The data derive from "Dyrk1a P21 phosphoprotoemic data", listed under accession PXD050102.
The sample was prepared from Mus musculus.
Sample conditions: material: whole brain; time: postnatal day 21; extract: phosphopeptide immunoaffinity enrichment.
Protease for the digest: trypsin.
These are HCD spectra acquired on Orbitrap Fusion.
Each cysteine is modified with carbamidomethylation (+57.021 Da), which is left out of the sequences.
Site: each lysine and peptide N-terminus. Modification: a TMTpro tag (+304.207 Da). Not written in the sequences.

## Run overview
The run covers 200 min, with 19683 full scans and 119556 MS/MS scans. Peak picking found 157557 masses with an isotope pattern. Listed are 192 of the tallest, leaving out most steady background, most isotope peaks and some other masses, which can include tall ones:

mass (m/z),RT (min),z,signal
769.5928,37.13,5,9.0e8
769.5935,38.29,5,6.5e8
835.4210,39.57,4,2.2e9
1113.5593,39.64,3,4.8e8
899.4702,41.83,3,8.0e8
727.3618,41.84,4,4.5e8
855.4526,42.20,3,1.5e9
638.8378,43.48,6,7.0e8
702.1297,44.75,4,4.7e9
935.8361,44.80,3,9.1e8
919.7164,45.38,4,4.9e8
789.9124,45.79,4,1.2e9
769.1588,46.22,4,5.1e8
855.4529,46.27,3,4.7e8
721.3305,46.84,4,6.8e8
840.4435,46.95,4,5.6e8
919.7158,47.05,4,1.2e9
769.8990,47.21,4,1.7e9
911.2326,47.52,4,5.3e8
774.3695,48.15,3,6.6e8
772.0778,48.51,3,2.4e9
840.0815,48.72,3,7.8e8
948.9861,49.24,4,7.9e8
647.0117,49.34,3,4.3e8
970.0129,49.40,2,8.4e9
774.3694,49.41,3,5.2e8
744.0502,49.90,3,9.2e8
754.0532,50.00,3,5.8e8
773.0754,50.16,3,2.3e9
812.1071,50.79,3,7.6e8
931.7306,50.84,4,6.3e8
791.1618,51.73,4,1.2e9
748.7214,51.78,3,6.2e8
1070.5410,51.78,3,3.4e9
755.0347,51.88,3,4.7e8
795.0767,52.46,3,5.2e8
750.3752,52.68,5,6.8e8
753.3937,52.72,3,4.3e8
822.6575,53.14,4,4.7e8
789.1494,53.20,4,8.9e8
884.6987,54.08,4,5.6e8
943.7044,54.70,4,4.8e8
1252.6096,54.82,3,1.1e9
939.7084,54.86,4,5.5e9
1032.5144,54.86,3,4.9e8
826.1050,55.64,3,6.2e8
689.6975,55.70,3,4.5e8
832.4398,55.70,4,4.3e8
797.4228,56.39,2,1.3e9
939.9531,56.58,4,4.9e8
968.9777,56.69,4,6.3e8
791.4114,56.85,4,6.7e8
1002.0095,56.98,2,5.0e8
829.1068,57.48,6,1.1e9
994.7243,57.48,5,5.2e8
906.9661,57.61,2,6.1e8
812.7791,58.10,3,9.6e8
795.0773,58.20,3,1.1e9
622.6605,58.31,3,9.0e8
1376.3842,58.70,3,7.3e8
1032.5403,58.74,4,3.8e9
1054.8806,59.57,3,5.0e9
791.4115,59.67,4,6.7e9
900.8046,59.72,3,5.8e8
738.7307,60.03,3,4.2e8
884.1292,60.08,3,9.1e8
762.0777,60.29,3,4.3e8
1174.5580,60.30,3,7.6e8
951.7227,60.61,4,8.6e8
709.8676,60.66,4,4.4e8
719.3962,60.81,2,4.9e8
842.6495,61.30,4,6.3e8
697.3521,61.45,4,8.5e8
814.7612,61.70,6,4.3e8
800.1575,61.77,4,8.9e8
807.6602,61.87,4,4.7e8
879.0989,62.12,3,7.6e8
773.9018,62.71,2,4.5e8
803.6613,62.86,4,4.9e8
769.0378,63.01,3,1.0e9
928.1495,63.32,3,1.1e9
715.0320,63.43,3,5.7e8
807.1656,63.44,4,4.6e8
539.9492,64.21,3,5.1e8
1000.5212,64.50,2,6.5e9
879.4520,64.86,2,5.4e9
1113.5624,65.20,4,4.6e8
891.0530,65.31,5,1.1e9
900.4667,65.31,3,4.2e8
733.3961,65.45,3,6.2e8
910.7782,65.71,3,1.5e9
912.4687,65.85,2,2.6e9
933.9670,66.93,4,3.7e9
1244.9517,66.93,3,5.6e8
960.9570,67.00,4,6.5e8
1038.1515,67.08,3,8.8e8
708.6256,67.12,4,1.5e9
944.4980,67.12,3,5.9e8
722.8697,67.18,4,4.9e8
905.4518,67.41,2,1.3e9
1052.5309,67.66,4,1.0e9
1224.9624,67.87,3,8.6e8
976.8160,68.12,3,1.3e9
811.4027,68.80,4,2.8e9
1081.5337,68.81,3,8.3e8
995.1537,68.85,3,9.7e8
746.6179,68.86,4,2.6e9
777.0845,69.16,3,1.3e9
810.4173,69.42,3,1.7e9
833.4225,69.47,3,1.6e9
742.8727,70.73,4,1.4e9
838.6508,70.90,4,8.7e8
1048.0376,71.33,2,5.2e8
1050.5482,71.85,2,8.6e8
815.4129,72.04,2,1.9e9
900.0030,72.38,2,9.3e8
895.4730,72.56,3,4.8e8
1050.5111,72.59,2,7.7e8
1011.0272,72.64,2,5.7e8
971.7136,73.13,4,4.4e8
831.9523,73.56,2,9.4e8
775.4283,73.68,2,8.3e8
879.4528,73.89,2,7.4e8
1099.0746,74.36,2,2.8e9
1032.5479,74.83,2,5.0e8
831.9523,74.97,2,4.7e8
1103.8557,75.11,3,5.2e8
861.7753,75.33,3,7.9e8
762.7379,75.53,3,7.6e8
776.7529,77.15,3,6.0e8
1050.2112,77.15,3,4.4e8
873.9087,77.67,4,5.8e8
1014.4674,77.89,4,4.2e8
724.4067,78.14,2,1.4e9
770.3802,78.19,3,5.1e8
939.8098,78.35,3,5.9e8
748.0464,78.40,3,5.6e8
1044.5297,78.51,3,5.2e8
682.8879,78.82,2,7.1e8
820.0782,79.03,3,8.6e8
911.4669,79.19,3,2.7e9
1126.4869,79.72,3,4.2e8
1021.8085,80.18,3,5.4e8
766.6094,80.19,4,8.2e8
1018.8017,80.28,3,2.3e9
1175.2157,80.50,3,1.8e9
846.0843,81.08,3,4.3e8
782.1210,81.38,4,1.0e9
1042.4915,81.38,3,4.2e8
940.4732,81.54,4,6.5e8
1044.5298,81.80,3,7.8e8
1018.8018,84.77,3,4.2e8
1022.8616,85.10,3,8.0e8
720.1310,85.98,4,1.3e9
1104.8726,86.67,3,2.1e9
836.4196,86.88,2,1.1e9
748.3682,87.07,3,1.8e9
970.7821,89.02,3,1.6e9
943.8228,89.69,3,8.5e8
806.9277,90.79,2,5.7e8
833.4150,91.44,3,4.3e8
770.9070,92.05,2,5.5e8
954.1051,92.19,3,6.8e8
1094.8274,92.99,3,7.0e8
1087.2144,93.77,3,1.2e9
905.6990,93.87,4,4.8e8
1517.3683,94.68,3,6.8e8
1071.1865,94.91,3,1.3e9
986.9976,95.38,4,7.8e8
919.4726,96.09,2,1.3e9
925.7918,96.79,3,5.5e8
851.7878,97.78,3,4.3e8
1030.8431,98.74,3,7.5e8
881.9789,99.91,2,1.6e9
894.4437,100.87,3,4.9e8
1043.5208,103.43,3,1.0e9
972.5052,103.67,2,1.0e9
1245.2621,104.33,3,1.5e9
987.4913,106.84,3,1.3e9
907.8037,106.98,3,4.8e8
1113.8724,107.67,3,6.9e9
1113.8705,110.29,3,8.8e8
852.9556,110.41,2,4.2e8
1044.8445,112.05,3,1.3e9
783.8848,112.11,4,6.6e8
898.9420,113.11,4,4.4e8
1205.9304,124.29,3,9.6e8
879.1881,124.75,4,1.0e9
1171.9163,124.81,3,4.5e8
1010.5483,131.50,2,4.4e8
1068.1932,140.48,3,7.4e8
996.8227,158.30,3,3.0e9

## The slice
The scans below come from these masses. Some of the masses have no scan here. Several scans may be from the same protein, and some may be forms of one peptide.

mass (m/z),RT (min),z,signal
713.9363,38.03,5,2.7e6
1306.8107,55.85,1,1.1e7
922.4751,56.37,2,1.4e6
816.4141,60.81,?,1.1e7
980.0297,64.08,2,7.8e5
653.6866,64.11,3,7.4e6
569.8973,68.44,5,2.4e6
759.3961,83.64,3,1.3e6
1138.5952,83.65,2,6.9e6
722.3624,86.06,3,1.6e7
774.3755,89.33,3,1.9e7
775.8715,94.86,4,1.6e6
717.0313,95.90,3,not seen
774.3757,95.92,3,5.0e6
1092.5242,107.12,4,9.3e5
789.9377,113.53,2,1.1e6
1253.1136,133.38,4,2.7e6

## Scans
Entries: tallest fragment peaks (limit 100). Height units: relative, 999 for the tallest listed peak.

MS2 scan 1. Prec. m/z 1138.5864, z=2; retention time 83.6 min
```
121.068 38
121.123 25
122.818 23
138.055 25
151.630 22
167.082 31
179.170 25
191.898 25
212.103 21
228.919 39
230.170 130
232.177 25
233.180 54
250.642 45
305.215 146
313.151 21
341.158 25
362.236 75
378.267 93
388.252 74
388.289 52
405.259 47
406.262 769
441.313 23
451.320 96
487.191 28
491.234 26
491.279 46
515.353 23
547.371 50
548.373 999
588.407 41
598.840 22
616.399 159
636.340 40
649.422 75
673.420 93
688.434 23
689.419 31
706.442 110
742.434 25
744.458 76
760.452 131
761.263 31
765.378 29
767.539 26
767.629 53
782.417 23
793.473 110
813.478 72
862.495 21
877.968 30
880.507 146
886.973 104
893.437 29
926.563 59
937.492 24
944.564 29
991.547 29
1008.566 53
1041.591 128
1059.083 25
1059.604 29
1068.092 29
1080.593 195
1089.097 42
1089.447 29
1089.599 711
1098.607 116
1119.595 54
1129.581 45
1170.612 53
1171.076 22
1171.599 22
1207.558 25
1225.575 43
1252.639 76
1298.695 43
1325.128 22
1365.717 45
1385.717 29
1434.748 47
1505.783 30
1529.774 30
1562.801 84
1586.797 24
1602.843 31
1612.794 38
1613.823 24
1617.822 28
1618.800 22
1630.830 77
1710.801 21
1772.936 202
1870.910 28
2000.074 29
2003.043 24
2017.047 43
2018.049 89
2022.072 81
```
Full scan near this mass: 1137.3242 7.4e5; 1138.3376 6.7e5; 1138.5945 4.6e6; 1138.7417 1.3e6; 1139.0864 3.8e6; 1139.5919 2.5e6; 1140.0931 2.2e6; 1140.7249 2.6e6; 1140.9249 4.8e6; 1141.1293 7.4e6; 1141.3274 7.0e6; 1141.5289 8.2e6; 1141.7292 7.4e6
First choice: TPLGAS[Phospho]LDEQSSGTPK 0.99
Source protein: Protein ITPRID2 (Itprid2, Q922B9)
Ion assignments: 305.215 cleaved tag, 378.267 a1, 406.262 b1, 451.320 y1, 548.373 y2, 588.407 a3, 616.399 b3, 649.422 y3, 673.420 b4, 688.434 y4-H2O, 689.419 y4-NH3, 706.442 y4, 744.458 b5, 793.473 y5, 813.478 b6-H3PO4, 862.495 y6-H2O, 880.507 y6, 886.973 y15-H3PO4++, 893.437 b6-H2O, 926.563 b7-H3PO4, 991.547 y7-NH3, 1008.566 y7, 1041.591 b8-H3PO4, 1089.599 prec-H3PO4++, 1119.595 y8-H2O, 1129.581 prec-H2O++, 1252.639 y9, 1298.695 b10-H3PO4, 1365.717 y10, 1385.717 b11-H3PO4, 1434.748 y11-H3PO4, 1505.783 y12-H3PO4, 1529.774 b13-H3PO4, 1562.801 y13-H3PO4, 1630.830 b14-H3PO4, 1710.801 b14-H2O, 1772.936 y15-H3PO4, 1870.910 y15

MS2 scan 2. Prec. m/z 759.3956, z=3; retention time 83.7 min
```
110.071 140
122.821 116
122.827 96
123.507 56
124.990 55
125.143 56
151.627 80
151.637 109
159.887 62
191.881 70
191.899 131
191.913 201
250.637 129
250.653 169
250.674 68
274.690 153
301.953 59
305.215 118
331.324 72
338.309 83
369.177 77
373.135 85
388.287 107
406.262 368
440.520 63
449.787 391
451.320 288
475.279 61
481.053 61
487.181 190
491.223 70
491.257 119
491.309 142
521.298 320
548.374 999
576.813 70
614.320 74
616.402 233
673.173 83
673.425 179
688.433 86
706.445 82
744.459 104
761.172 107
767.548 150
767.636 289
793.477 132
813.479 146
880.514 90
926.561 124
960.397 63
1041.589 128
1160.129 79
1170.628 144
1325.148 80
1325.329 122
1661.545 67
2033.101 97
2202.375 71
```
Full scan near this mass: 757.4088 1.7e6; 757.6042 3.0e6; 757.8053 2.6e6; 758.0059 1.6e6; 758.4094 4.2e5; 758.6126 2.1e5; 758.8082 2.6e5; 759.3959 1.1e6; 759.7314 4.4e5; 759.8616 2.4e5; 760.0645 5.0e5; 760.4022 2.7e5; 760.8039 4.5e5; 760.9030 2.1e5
Same neutral mass as scan 1, at another charge and at about the same time. The peaks in common include scan 1's b3, b4, b5, y1, y2, y4, y5 and y6.
First choice: TPLGAS[Phospho]LDEQSSGTPK 0.99
Source protein: Protein ITPRID2 (Itprid2, Q922B9)
Ion assignments: 274.690 y2++, 305.215 cleaved tag, 373.135 internal DEQ, 406.262 b1, 451.320 y1, 548.374 y2, 616.402 b3, 673.425 b4, 688.433 y4-H2O, 706.445 y4, 744.459 b5, 793.477 y5, 813.479 b6-H3PO4, 880.514 y6, 926.561 b7-H3PO4, 1041.589 b8-H3PO4, 1170.628 b9-H3PO4

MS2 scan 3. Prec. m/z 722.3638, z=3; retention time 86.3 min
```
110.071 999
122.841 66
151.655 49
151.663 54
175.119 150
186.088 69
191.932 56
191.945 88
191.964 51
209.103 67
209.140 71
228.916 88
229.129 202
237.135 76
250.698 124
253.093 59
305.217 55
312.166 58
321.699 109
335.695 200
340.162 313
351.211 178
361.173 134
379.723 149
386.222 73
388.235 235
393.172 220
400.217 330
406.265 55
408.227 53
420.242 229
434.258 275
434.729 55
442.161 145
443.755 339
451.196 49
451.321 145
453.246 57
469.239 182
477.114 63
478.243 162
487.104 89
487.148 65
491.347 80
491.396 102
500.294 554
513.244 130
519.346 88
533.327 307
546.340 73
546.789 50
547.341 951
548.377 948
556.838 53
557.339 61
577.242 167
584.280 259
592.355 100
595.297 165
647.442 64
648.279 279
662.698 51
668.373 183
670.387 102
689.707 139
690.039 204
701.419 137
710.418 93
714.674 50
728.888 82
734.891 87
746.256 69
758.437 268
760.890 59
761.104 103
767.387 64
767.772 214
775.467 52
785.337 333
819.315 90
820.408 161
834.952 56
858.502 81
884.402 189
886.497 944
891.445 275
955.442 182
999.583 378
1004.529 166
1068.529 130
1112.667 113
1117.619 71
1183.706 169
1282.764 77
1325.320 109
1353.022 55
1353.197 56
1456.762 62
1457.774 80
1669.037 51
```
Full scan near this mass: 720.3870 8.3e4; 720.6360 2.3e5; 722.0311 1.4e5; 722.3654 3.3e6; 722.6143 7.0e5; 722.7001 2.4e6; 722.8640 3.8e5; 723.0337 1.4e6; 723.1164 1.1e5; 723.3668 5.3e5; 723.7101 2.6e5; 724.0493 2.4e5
First choice: ELPGGQLLAVHAGS[Phospho]M[Oxidation]ER 0.99
Source protein: CDK2-associated and cullin domain-containing protein 1 (Cacul1, Q8R0X2)
Ion assignments: 110.071 imm. H, 175.119 y1, 186.088 internal GQ, 209.103 internal HA, 209.140 internal VH-CO, 237.135 internal VH, 305.217 cleaved tag, 340.162 internal PGGQ, 393.172 y7-H3PO4++, 406.265 a1, 434.258 b1, 442.161 y7++, 451.196 y3, 453.246 internal PGGQL, 519.346 a2, 547.341 b2, 577.242 y5-H3PO4, 648.279 y6-H3PO4, 689.707 prec-H3PO4+++, 690.039 prec-H3PO4+++ iso1, 701.419 b4, 710.418 b11++, 746.256 y6, 758.437 b5, 760.890 y15-H3PO4++, 785.337 y7-H3PO4, 819.315 y7-CH4SO, 858.502 a6, 884.402 y8-H3PO4, 886.497 b6, 955.442 y9-H3PO4, 999.583 b7, 1068.529 y10-H3PO4, 1112.667 b8, 1183.706 b9, 1282.764 b10

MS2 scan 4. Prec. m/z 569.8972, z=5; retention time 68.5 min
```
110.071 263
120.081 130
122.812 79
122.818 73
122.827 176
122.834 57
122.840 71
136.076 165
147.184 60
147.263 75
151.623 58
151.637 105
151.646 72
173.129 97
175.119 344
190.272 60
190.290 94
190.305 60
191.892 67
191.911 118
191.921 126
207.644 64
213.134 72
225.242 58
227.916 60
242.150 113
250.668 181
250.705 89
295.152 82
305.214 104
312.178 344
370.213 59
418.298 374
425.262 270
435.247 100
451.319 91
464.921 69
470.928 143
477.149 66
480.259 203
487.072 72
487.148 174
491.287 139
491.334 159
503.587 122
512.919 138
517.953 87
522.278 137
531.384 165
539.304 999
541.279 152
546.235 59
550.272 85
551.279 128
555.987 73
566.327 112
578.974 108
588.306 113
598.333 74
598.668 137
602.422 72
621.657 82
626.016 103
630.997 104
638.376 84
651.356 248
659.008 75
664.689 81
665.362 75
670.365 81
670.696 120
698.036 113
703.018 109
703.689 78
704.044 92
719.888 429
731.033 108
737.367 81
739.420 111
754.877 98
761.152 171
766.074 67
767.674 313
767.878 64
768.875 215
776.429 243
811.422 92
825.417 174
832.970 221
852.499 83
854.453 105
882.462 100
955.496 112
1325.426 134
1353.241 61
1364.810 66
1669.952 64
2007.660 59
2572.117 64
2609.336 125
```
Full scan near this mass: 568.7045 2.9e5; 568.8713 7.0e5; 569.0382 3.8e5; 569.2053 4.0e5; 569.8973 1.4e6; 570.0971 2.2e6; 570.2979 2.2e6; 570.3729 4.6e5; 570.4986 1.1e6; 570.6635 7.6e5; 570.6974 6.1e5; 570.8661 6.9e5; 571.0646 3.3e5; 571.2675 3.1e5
First choice: ILATEDRS[Phospho]EHLIQTDTVNLHR 0.65 or ILAT[Phospho]EDRSEHLIQTDTVNLHR 0.35
The fragments leave the site open.
Source protein: Ras-related protein Rab-9A (Rab9a, Q9R0M6)
Ion assignments for the leading candidate: 110.071 imm. H, 175.119 y1, 213.134 y3++, 242.150 internal IQ, 295.152 y2-NH3, 305.214 cleaved tag, 312.178 y2, 370.213 y6++, 418.298 b1, 425.262 y3, 512.919 b10+++, 522.278 y4-NH3, 531.384 b2, 539.304 y4, 588.306 b12+++, 602.422 b3, 630.997 b13+++, 638.376 y5, 651.356 b9-H3PO4++, 703.018 b15+++, 719.888 b10-H3PO4++, 739.420 y6, 768.875 b10++, 776.429 b11-H3PO4++, 825.417 b11++, 832.970 b12-H3PO4++, 854.453 y7, 955.496 y8

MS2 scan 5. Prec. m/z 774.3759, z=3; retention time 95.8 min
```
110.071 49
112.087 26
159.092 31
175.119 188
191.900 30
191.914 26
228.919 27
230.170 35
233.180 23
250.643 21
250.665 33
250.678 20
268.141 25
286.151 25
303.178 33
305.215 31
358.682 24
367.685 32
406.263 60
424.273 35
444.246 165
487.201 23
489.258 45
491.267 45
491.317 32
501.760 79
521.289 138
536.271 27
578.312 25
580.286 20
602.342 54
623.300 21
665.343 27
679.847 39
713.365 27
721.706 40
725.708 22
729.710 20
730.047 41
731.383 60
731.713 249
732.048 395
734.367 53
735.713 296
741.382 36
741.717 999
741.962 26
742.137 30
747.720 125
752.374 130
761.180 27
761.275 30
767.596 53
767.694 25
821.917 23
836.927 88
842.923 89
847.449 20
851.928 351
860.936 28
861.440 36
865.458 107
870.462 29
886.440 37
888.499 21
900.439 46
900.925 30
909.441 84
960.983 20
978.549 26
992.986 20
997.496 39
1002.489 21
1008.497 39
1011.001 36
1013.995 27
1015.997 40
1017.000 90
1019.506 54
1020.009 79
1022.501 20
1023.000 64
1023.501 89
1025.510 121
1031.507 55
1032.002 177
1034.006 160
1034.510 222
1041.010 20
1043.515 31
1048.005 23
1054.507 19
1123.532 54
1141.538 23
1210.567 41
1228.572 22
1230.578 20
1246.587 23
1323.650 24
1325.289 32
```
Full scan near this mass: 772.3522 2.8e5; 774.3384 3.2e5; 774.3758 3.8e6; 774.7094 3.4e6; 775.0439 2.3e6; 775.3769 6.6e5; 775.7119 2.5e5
First choice: TN[Deamidated]GS[Phospho]SLLSSSDRELWQR 0.90
Source protein: Protein unc-13 homolog C (Unc13c, Q8K0T7)
Ion assignments: 112.087 imm. R-NH3, 159.092 imm. W, 175.119 y1, 286.151 y2-NH3, 303.178 y2, 305.215 cleaved tag, 406.263 b1, 444.246 y6++, 489.258 y3, 501.760 y7++, 521.289 b2, 536.271 y8-H2O++, 578.312 b3, 602.342 y4, 623.300 y10-H2O++, 679.847 y11-H2O++, 731.383 y5, 734.367 b5-H3PO4, 741.717 prec-H3PO4+++, 847.449 b6-H3PO4, 851.928 y15-H3PO4++, 870.462 y6-NH3, 900.925 y15++, 909.441 y16-H3PO4++, 960.983 b15-H3PO4++, 1246.587 y10-NH3

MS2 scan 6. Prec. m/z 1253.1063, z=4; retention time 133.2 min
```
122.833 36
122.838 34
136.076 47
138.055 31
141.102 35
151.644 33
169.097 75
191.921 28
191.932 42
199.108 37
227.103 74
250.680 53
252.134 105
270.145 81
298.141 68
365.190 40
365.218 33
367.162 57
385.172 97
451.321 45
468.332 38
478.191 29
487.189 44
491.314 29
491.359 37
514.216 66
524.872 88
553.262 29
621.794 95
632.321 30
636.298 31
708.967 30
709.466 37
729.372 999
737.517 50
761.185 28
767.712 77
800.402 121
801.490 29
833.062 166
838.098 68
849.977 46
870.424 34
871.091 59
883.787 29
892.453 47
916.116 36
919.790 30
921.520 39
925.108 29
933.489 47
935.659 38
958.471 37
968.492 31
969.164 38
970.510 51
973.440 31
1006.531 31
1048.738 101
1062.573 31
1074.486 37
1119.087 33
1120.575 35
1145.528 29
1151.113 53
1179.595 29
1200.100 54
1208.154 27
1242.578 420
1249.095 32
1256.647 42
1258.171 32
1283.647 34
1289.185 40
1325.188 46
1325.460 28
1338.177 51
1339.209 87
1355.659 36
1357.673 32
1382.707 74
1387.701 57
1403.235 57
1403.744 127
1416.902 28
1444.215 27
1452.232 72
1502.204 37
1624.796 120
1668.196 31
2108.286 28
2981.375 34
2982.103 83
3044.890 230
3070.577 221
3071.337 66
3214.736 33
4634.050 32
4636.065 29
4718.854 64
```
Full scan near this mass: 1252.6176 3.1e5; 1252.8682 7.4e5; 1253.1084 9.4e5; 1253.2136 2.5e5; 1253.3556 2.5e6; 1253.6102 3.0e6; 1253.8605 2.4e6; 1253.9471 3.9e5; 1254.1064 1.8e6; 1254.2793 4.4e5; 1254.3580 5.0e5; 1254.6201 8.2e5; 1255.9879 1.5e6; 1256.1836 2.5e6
First choice: KVVIPRDS[Phospho]DS[Phospho]GDALCDLYVEPEASPATLPATEDPPCLSR 0.99
Source protein: APC membrane recruitment protein 2 (Amer2, Q8CCJ4)
Ion assignments: 136.076 imm. Y, 141.102 internal PA-CO, 169.097 internal PA, 199.108 internal EP-CO, 227.103 internal EP, 252.134 internal PAT-H2O, 270.145 internal PAT, 298.141 internal PEA, 365.190 y6++, 385.172 internal PEAS, 468.332 b3++, 514.216 internal PATED, 524.872 b4++, 553.262 internal PEASPA, 621.794 y11++, 632.321 y5, 708.967 b7++, 709.466 b7++ iso1, 729.372 y6, 737.517 b1, 833.062 b16+++, 849.977 b9++, 925.108 b18+++, 933.489 b10++, 935.659 b3, 970.510 b12-H3PO4++, 973.440 y8, 1048.738 b4, 1062.573 b14-H3PO4++, 1074.486 y9, 1145.528 y10, 1200.100 b16-H3PO4++, 1242.578 y11, 1249.095 b16++, 1256.647 b17-H3PO4++, 1338.177 b18-H3PO4++, 1355.659 y12, 1387.701 b19-H3PO4++, 1416.902 b7, 1452.232 b20-H3PO4++, 1624.796 y15

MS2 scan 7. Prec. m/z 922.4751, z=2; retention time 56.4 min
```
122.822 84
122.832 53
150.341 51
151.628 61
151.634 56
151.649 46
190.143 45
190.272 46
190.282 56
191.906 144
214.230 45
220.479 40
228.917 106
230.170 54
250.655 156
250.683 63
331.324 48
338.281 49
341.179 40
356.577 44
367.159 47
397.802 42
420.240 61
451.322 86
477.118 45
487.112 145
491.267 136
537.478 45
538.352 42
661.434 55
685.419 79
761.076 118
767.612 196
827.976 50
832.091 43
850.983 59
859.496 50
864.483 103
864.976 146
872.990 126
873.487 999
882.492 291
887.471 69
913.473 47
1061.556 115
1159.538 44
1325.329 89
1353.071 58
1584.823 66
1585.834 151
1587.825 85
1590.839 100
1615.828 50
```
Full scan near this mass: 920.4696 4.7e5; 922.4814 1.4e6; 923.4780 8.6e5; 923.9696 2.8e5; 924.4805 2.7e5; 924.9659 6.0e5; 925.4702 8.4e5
First choice: LSRS[Phospho]ESDFSK 0.80 or LS[Phospho]RSESDFSK 0.10 or LSRSES[Phospho]DFSK 0.05
The fragments leave the site open.
Source protein: Protein unc-13 homolog C (Unc13c, Q8K0T7)
Ion assignments for the leading candidate: 451.322 y1, 538.352 y2, 661.434 b3, 685.419 y3, 859.496 b5-H3PO4, 873.487 prec-H3PO4++, 887.471 y5, 913.473 prec-H2O++, 1061.556 b7-H3PO4, 1159.538 b7

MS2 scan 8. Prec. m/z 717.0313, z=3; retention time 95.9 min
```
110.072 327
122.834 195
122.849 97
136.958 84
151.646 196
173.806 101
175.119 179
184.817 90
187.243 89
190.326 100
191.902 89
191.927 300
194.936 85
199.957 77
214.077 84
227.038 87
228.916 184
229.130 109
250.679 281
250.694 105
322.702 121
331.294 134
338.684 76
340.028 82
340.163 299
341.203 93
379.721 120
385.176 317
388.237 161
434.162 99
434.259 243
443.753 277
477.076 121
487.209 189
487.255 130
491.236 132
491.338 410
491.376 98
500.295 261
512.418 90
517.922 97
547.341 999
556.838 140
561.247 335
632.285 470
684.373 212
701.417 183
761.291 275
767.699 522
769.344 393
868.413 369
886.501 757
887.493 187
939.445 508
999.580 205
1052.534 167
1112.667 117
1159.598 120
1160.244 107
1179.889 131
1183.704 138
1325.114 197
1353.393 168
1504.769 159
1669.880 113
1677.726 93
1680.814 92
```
Compared with scan 3, this peptide measures about 16.00 Da lighter. The peaks in common include that scan's b1, b2, b4, b6, b7, b8, b9 and y1. Moved by the same mass, divided by the ion's charge: scan 3's y7++ to 434.162.
First choice: ELPGGQLLAVHAGS[Phospho]MER 0.99
Source protein: CDK2-associated and cullin domain-containing protein 1 (Cacul1, Q8R0X2)
Ion assignments: 110.072 imm. H, 175.119 y1, 340.163 internal PGGQ, 385.176 y7-H3PO4++, 434.162 y7++, 434.259 b1, 547.341 b2, 561.247 y5-H3PO4, 632.285 y6-H3PO4, 684.373 prec-H3PO4+++, 701.417 b4, 769.344 y7-H3PO4, 868.413 y8-H3PO4, 886.501 b6, 939.445 y9-H3PO4, 999.580 b7, 1052.534 y10-H3PO4, 1112.667 b8, 1183.704 b9, 1504.769 y15-H3PO4

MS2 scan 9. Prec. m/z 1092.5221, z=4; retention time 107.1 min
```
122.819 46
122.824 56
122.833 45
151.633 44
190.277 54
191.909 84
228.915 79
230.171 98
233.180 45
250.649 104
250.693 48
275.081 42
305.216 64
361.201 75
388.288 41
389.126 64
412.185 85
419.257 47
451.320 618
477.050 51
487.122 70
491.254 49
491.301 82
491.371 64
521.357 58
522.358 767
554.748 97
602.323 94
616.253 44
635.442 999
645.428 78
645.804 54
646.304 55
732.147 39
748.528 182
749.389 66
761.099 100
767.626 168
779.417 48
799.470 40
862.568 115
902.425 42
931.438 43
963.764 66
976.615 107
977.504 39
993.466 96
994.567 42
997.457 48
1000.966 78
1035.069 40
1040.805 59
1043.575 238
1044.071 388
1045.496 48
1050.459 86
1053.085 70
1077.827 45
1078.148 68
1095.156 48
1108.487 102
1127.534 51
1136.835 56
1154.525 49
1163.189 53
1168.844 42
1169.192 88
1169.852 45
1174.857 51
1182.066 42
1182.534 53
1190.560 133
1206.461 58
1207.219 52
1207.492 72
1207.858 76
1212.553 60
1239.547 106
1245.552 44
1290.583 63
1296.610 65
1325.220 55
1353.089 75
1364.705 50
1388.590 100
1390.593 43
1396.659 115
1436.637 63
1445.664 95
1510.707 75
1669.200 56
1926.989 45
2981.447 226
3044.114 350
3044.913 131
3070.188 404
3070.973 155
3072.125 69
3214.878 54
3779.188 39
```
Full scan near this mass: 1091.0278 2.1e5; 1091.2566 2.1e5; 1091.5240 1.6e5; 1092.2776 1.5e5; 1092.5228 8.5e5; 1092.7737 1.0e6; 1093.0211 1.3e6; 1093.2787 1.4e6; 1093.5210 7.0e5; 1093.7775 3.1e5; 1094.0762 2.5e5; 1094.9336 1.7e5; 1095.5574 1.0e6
First choice: NGGS[Phospho]FEDDLSLGAEANHLHEPDAQVENCNNILAK 0.99
Source protein: Protein ITPRID2 (Itprid2, Q922B9)
Ion assignments: 305.216 cleaved tag, 389.126 internal NCN, 412.185 internal PDAQ, 419.257 b1, 451.320 y1, 522.358 y2, 602.323 b4-H3PO4, 635.442 y3, 748.528 y4, 749.389 b5-H3PO4, 862.568 y5, 963.764 b24+++, 976.615 y6, 993.466 b7-H3PO4, 1000.966 b17-H3PO4++, 1077.827 b27+++, 1108.487 b8-H3PO4, 1190.560 b20-H3PO4++, 1206.461 b8, 1239.547 b20++, 1296.610 b22-H3PO4++, 1388.590 b10-H2O, 1436.637 b24-NH3++, 1445.664 b25-H3PO4++

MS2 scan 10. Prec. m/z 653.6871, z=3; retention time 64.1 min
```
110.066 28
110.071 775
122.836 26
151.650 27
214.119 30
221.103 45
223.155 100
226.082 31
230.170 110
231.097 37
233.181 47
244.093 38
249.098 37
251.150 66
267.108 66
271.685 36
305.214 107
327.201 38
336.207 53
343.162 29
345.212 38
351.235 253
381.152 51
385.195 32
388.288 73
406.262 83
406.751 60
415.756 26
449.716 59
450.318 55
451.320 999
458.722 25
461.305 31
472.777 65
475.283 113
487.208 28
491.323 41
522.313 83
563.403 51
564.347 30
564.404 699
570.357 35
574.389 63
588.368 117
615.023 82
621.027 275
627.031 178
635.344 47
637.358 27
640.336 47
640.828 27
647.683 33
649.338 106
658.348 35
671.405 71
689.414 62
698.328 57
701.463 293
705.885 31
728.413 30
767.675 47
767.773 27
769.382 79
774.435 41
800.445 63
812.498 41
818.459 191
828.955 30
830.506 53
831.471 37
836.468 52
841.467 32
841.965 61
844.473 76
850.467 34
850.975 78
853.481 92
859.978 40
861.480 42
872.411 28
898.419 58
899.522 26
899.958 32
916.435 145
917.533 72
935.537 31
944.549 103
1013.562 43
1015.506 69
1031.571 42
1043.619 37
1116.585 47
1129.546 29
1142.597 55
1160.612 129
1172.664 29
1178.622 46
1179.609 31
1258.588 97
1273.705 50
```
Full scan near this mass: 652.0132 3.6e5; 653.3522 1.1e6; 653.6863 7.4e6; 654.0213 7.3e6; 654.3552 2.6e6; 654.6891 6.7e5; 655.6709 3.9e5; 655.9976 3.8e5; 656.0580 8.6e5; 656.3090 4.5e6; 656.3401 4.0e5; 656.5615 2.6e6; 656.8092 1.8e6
First choice: TS[Phospho]ITEVNEHIK 0.95
Source protein: Protein unc-13 homolog C (Unc13c, Q8K0T7)
Ion assignments: 110.071 imm. H, 214.119 internal VN, 223.155 internal HI-CO, 226.082 internal NE-H2O, 231.097 internal TE, 244.093 internal NE, 249.098 internal EH-H2O, 251.150 internal HI, 267.108 internal EH, 305.214 cleaved tag, 343.162 internal EVN, 351.235 y3++, 381.152 internal NEH, 406.262 b1, 406.751 y4-H2O++, 415.756 y4++, 451.320 y1, 472.777 y5++, 475.283 b2-H3PO4, 522.313 y6++, 564.404 y2, 588.368 b3-H3PO4, 621.027 prec-H3PO4+++, 637.358 y8++, 647.683 prec-H2O+++, 649.338 b9-H3PO4++, 658.348 a3, 689.414 b4-H3PO4, 698.328 b9++, 701.463 y3, 705.885 b10-H3PO4++, 728.413 y10-H3PO4++, 769.382 b4-H2O, 812.498 y4-H2O, 818.459 b5-H3PO4, 830.506 y4, 898.419 b5-H2O, 916.435 b5, 917.533 b6-H3PO4, 944.549 y5, 1015.506 b6, 1031.571 b7-H3PO4, 1043.619 y6, 1129.546 b7, 1160.612 b8-H3PO4, 1172.664 y7, 1258.588 b8, 1273.705 y8

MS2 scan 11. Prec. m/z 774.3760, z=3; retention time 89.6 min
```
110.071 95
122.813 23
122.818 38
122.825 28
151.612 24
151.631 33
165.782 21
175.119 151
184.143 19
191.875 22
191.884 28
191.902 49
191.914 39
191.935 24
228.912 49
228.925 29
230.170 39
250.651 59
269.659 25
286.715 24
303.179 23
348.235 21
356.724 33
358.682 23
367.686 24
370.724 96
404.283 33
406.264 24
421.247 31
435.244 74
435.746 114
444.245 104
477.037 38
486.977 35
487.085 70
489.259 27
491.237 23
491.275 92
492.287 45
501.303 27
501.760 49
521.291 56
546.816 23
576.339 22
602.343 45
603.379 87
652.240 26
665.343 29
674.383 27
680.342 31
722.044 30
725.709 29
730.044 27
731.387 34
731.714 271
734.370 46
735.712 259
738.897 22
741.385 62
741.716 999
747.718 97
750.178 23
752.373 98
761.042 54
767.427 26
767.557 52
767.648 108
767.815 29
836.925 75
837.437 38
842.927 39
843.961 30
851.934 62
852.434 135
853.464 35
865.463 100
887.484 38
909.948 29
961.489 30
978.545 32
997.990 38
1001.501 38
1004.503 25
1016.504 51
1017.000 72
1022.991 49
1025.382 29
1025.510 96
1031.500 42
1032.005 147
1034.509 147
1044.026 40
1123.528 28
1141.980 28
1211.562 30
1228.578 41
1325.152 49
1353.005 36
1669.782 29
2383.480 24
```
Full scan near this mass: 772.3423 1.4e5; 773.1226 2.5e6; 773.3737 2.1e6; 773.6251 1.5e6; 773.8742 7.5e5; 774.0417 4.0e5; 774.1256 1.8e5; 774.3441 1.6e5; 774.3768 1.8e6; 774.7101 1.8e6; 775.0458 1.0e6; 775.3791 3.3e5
The same precursor as scan 5, but 6 min earlier. Recurring here: scan 5's b2, y1, y2, y3, y4, y5, y6++ and y7++.
First choice: TN[Deamidated]GS[Phospho]SLLSSSDRELWQR 0.90
Source protein: Protein unc-13 homolog C (Unc13c, Q8K0T7)
Ion assignments: 175.119 y1, 303.179 y2, 406.264 b1, 435.244 y6-H2O++, 444.245 y6++, 489.259 y3, 501.760 y7++, 521.291 b2, 602.343 y4, 680.342 y11-NH3++, 731.387 y5, 734.370 b5-H3PO4, 741.716 prec-H3PO4+++, 851.934 y15-H3PO4++, 887.484 y6

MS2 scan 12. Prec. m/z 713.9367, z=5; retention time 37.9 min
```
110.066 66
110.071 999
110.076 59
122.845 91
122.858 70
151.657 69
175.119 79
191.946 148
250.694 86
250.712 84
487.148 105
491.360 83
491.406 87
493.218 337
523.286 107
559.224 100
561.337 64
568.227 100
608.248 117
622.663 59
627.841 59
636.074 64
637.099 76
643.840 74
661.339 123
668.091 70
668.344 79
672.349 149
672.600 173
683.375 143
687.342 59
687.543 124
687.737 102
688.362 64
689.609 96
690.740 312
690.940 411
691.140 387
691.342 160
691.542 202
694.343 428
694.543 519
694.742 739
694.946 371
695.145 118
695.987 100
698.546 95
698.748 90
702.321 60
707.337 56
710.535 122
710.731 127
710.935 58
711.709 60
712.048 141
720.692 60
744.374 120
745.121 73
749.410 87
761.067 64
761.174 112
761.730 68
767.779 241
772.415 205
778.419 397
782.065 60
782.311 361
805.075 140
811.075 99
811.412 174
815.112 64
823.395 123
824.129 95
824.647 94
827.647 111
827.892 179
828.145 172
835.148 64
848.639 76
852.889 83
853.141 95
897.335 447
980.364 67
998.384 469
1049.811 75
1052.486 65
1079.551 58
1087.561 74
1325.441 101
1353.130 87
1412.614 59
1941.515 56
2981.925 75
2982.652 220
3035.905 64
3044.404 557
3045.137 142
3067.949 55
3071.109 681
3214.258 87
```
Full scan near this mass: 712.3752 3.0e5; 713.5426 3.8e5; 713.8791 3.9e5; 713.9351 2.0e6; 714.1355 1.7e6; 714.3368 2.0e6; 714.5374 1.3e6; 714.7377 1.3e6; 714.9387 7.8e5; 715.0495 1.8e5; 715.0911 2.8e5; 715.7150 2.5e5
First choice: MSPKS[Phospho]EDENTRPVAISHTDSSDASCR 0.75 or MS[Phospho]PKSEDENTRPVAISHTDSSDASCR 0.20
The fragments leave the site open.
Source protein: Transcriptional repressor NF-X1 (Nfx1, B1AY10)
Ion assignments for the leading candidate: 110.071 imm. H, 175.119 y1, 493.218 y4, 523.286 b2, 559.224 y10-H2O++, 561.337 b5-H3PO4++, 568.227 y10++, 608.248 y5, 683.375 b7-H3PO4++, 694.343 prec-H3PO4^5, 694.543 prec-H3PO4^5 iso1, 694.742 prec-H3PO4^5 iso2, 694.946 prec-H3PO4^5 iso3, 710.535 prec-NH3^5, 710.731 prec-NH3^5 iso1, 710.935 prec-NH3^5 iso2, 720.692 b13+++, 744.374 b14+++, 782.065 b15+++, 782.311 y7, 811.075 b16+++, 811.412 b16+++ iso1, 897.335 y8, 980.364 y9-H2O, 998.384 y9

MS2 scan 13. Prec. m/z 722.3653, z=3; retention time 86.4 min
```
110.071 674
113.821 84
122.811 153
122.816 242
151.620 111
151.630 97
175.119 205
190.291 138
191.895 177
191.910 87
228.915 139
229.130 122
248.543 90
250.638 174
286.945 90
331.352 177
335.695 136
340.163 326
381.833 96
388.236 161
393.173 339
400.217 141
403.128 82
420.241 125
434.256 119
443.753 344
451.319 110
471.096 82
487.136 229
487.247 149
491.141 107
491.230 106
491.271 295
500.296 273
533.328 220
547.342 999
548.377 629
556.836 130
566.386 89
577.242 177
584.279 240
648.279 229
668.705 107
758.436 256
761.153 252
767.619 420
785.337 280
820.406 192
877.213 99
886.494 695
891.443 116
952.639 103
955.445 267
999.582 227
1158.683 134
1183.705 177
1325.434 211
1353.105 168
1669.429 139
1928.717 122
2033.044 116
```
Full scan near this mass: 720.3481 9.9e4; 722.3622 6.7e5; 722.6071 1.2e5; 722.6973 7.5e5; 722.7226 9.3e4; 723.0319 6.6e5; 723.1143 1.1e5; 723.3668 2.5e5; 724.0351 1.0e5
The same precursor as scan 3 and at about the same time. The peaks in common include scan 3's b1, b2, b5, b6, b7, b9 and y1.
First choice: ELPGGQLLAVHAGS[Phospho]M[Oxidation]ER 0.99
Source protein: CDK2-associated and cullin domain-containing protein 1 (Cacul1, Q8R0X2)
Ion assignments: 110.071 imm. H, 175.119 y1, 340.163 internal PGGQ, 393.173 y7-H3PO4++, 434.256 b1, 547.342 b2, 577.242 y5-H3PO4, 648.279 y6-H3PO4, 758.436 b5, 785.337 y7-H3PO4, 886.494 b6, 955.445 y9-H3PO4, 999.582 b7, 1183.705 b9

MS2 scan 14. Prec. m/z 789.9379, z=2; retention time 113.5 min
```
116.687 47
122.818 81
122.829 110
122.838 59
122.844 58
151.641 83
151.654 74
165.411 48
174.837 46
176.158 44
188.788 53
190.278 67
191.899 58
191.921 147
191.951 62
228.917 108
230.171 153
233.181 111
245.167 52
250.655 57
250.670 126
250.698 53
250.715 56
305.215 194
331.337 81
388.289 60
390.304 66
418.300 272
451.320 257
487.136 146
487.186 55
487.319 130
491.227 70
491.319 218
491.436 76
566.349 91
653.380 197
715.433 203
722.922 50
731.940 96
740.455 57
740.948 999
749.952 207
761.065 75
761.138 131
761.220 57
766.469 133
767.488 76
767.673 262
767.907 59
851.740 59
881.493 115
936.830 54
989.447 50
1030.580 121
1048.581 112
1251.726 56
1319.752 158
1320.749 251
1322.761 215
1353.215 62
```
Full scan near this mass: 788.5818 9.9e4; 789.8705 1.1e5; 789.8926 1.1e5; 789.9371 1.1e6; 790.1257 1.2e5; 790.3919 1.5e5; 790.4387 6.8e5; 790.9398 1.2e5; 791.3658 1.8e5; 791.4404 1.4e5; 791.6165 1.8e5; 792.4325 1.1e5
First choice: LS[Phospho]IDLSDK 0.99
Source protein: Protein unc-13 homolog C (Unc13c, Q8K0T7)
Ion assignments: 305.215 cleaved tag, 390.304 a1, 418.300 b1, 451.320 y1, 487.319 b2-H3PO4, 566.349 y2, 653.380 y3, 715.433 b4-H3PO4, 740.948 prec-H3PO4++, 766.469 y4, 881.493 y5, 1030.580 b7-H3PO4

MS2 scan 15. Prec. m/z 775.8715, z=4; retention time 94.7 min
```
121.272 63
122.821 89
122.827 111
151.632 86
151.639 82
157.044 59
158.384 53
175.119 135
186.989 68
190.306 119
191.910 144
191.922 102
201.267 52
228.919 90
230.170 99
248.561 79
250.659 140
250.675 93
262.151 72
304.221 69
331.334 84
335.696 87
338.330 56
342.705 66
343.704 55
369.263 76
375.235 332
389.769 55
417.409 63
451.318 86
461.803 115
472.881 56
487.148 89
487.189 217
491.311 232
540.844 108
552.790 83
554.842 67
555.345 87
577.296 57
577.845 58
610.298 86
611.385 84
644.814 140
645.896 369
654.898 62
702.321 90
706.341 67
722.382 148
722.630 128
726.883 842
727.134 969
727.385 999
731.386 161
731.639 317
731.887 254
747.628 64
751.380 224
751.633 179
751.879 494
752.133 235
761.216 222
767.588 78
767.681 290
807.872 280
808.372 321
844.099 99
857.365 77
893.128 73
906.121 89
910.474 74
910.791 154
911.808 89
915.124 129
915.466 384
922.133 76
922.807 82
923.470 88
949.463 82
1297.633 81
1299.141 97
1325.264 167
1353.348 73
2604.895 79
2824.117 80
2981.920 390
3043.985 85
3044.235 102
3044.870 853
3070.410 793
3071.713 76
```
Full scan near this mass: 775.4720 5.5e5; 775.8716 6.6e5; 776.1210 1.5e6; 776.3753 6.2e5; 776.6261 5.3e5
First choice: KNAWLS[Phospho]PNDS[Phospho]DRELESDLSR 0.90
Source protein: Protein unc-13 homolog C (Unc13c, Q8K0T7)
Ion assignments: 175.119 y1, 262.151 y2, 369.263 b1++, 375.235 y3, 461.803 b3++, 552.790 y9++, 554.842 b4++, 555.345 b4++ iso1, 577.296 y5, 610.298 y10++, 611.385 b5++, 644.814 y11-H3PO4++, 645.896 b6-H3PO4++, 702.321 y12-H3PO4++, 706.341 y6, 751.380 prec-H3PO4++++, 751.633 prec-H3PO4++++ iso1, 751.879 prec-H3PO4++++ iso2, 752.133 prec-H3PO4++++ iso3, 807.872 y14-H3PO4++, 808.372 y14-H3PO4++ iso1

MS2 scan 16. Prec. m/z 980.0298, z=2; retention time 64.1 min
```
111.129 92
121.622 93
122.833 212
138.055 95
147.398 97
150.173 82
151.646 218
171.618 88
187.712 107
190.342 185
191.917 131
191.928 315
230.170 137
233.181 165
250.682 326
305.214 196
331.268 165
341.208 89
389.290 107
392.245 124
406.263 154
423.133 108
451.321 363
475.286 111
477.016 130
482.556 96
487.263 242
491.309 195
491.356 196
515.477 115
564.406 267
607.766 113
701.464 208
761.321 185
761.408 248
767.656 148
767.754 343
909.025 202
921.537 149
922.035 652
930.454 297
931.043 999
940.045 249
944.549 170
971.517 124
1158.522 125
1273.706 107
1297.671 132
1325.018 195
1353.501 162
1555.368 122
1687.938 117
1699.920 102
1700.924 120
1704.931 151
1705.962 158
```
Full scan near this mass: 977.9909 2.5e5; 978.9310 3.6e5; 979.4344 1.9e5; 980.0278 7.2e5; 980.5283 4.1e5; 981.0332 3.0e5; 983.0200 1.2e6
Same neutral mass as scan 10, at another charge and at about the same time. The peaks in common include that scan's b1, y1, y2, y3, y5 and y8.
First choice: TS[Phospho]ITEVNEHIK 0.95
Source protein: Protein unc-13 homolog C (Unc13c, Q8K0T7)
Ion assignments: 305.214 cleaved tag, 406.263 b1, 451.321 y1, 475.286 b2-H3PO4, 564.406 y2, 701.464 y3, 931.043 prec-H3PO4++, 944.549 y5, 971.517 prec-NH3++, 1273.706 y8, 1297.671 b9-H3PO4

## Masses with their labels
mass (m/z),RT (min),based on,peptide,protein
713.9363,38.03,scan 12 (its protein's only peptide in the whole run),MSPKS[Phospho]EDENTRPVAISHTDSSDASCR (site uncertain),Nfx1 (rests on one peptide)
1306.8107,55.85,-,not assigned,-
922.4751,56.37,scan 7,LSRS[Phospho]ESDFSK (site uncertain),Unc13c
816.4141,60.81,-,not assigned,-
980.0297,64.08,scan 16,TS[Phospho]ITEVNEHIK,Unc13c
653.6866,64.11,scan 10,TS[Phospho]ITEVNEHIK,Unc13c
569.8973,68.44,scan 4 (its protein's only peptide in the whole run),ILATEDRS[Phospho]EHLIQTDTVNLHR (site uncertain),Rab9a (rests on one peptide)
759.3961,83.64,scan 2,TPLGAS[Phospho]LDEQSSGTPK,Itprid2
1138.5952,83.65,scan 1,TPLGAS[Phospho]LDEQSSGTPK,Itprid2
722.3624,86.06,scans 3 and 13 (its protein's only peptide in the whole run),ELPGGQLLAVHAGS[Phospho]M[Oxidation]ER,Cacul1 (rests on one peptide)
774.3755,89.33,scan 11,TN[Deamidated]GS[Phospho]SLLSSSDRELWQR,Unc13c
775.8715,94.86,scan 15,KNAWLS[Phospho]PNDS[Phospho]DRELESDLSR,Unc13c
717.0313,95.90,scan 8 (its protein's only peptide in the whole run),ELPGGQLLAVHAGS[Phospho]MER,Cacul1 (rests on one peptide)
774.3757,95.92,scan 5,TN[Deamidated]GS[Phospho]SLLSSSDRELWQR,Unc13c
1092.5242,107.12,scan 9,NGGS[Phospho]FEDDLSLGAEANHLHEPDAQVENCNNILAK,Itprid2
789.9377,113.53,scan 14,LS[Phospho]IDLSDK,Unc13c
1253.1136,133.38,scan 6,KVVIPRDS[Phospho]DS[Phospho]GDALCDLYVEPEASPATLPATEDPPCLSR,Amer2

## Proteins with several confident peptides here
- Scans 1, 2 and 9: 2 peptides of Protein ITPRID2 (Itprid2, Q922B9). These scans cover residues 85-100 and 106-139 of its 1252 residues.
- Scans 5, 7, 10, 11, 14, 15 and 16: 5 peptides of Protein unc-13 homolog C (Unc13c, Q8K0T7). These scans cover residues 441-460, 538-547, 565-581, 779-786 and 889-899 of its 2210 residues.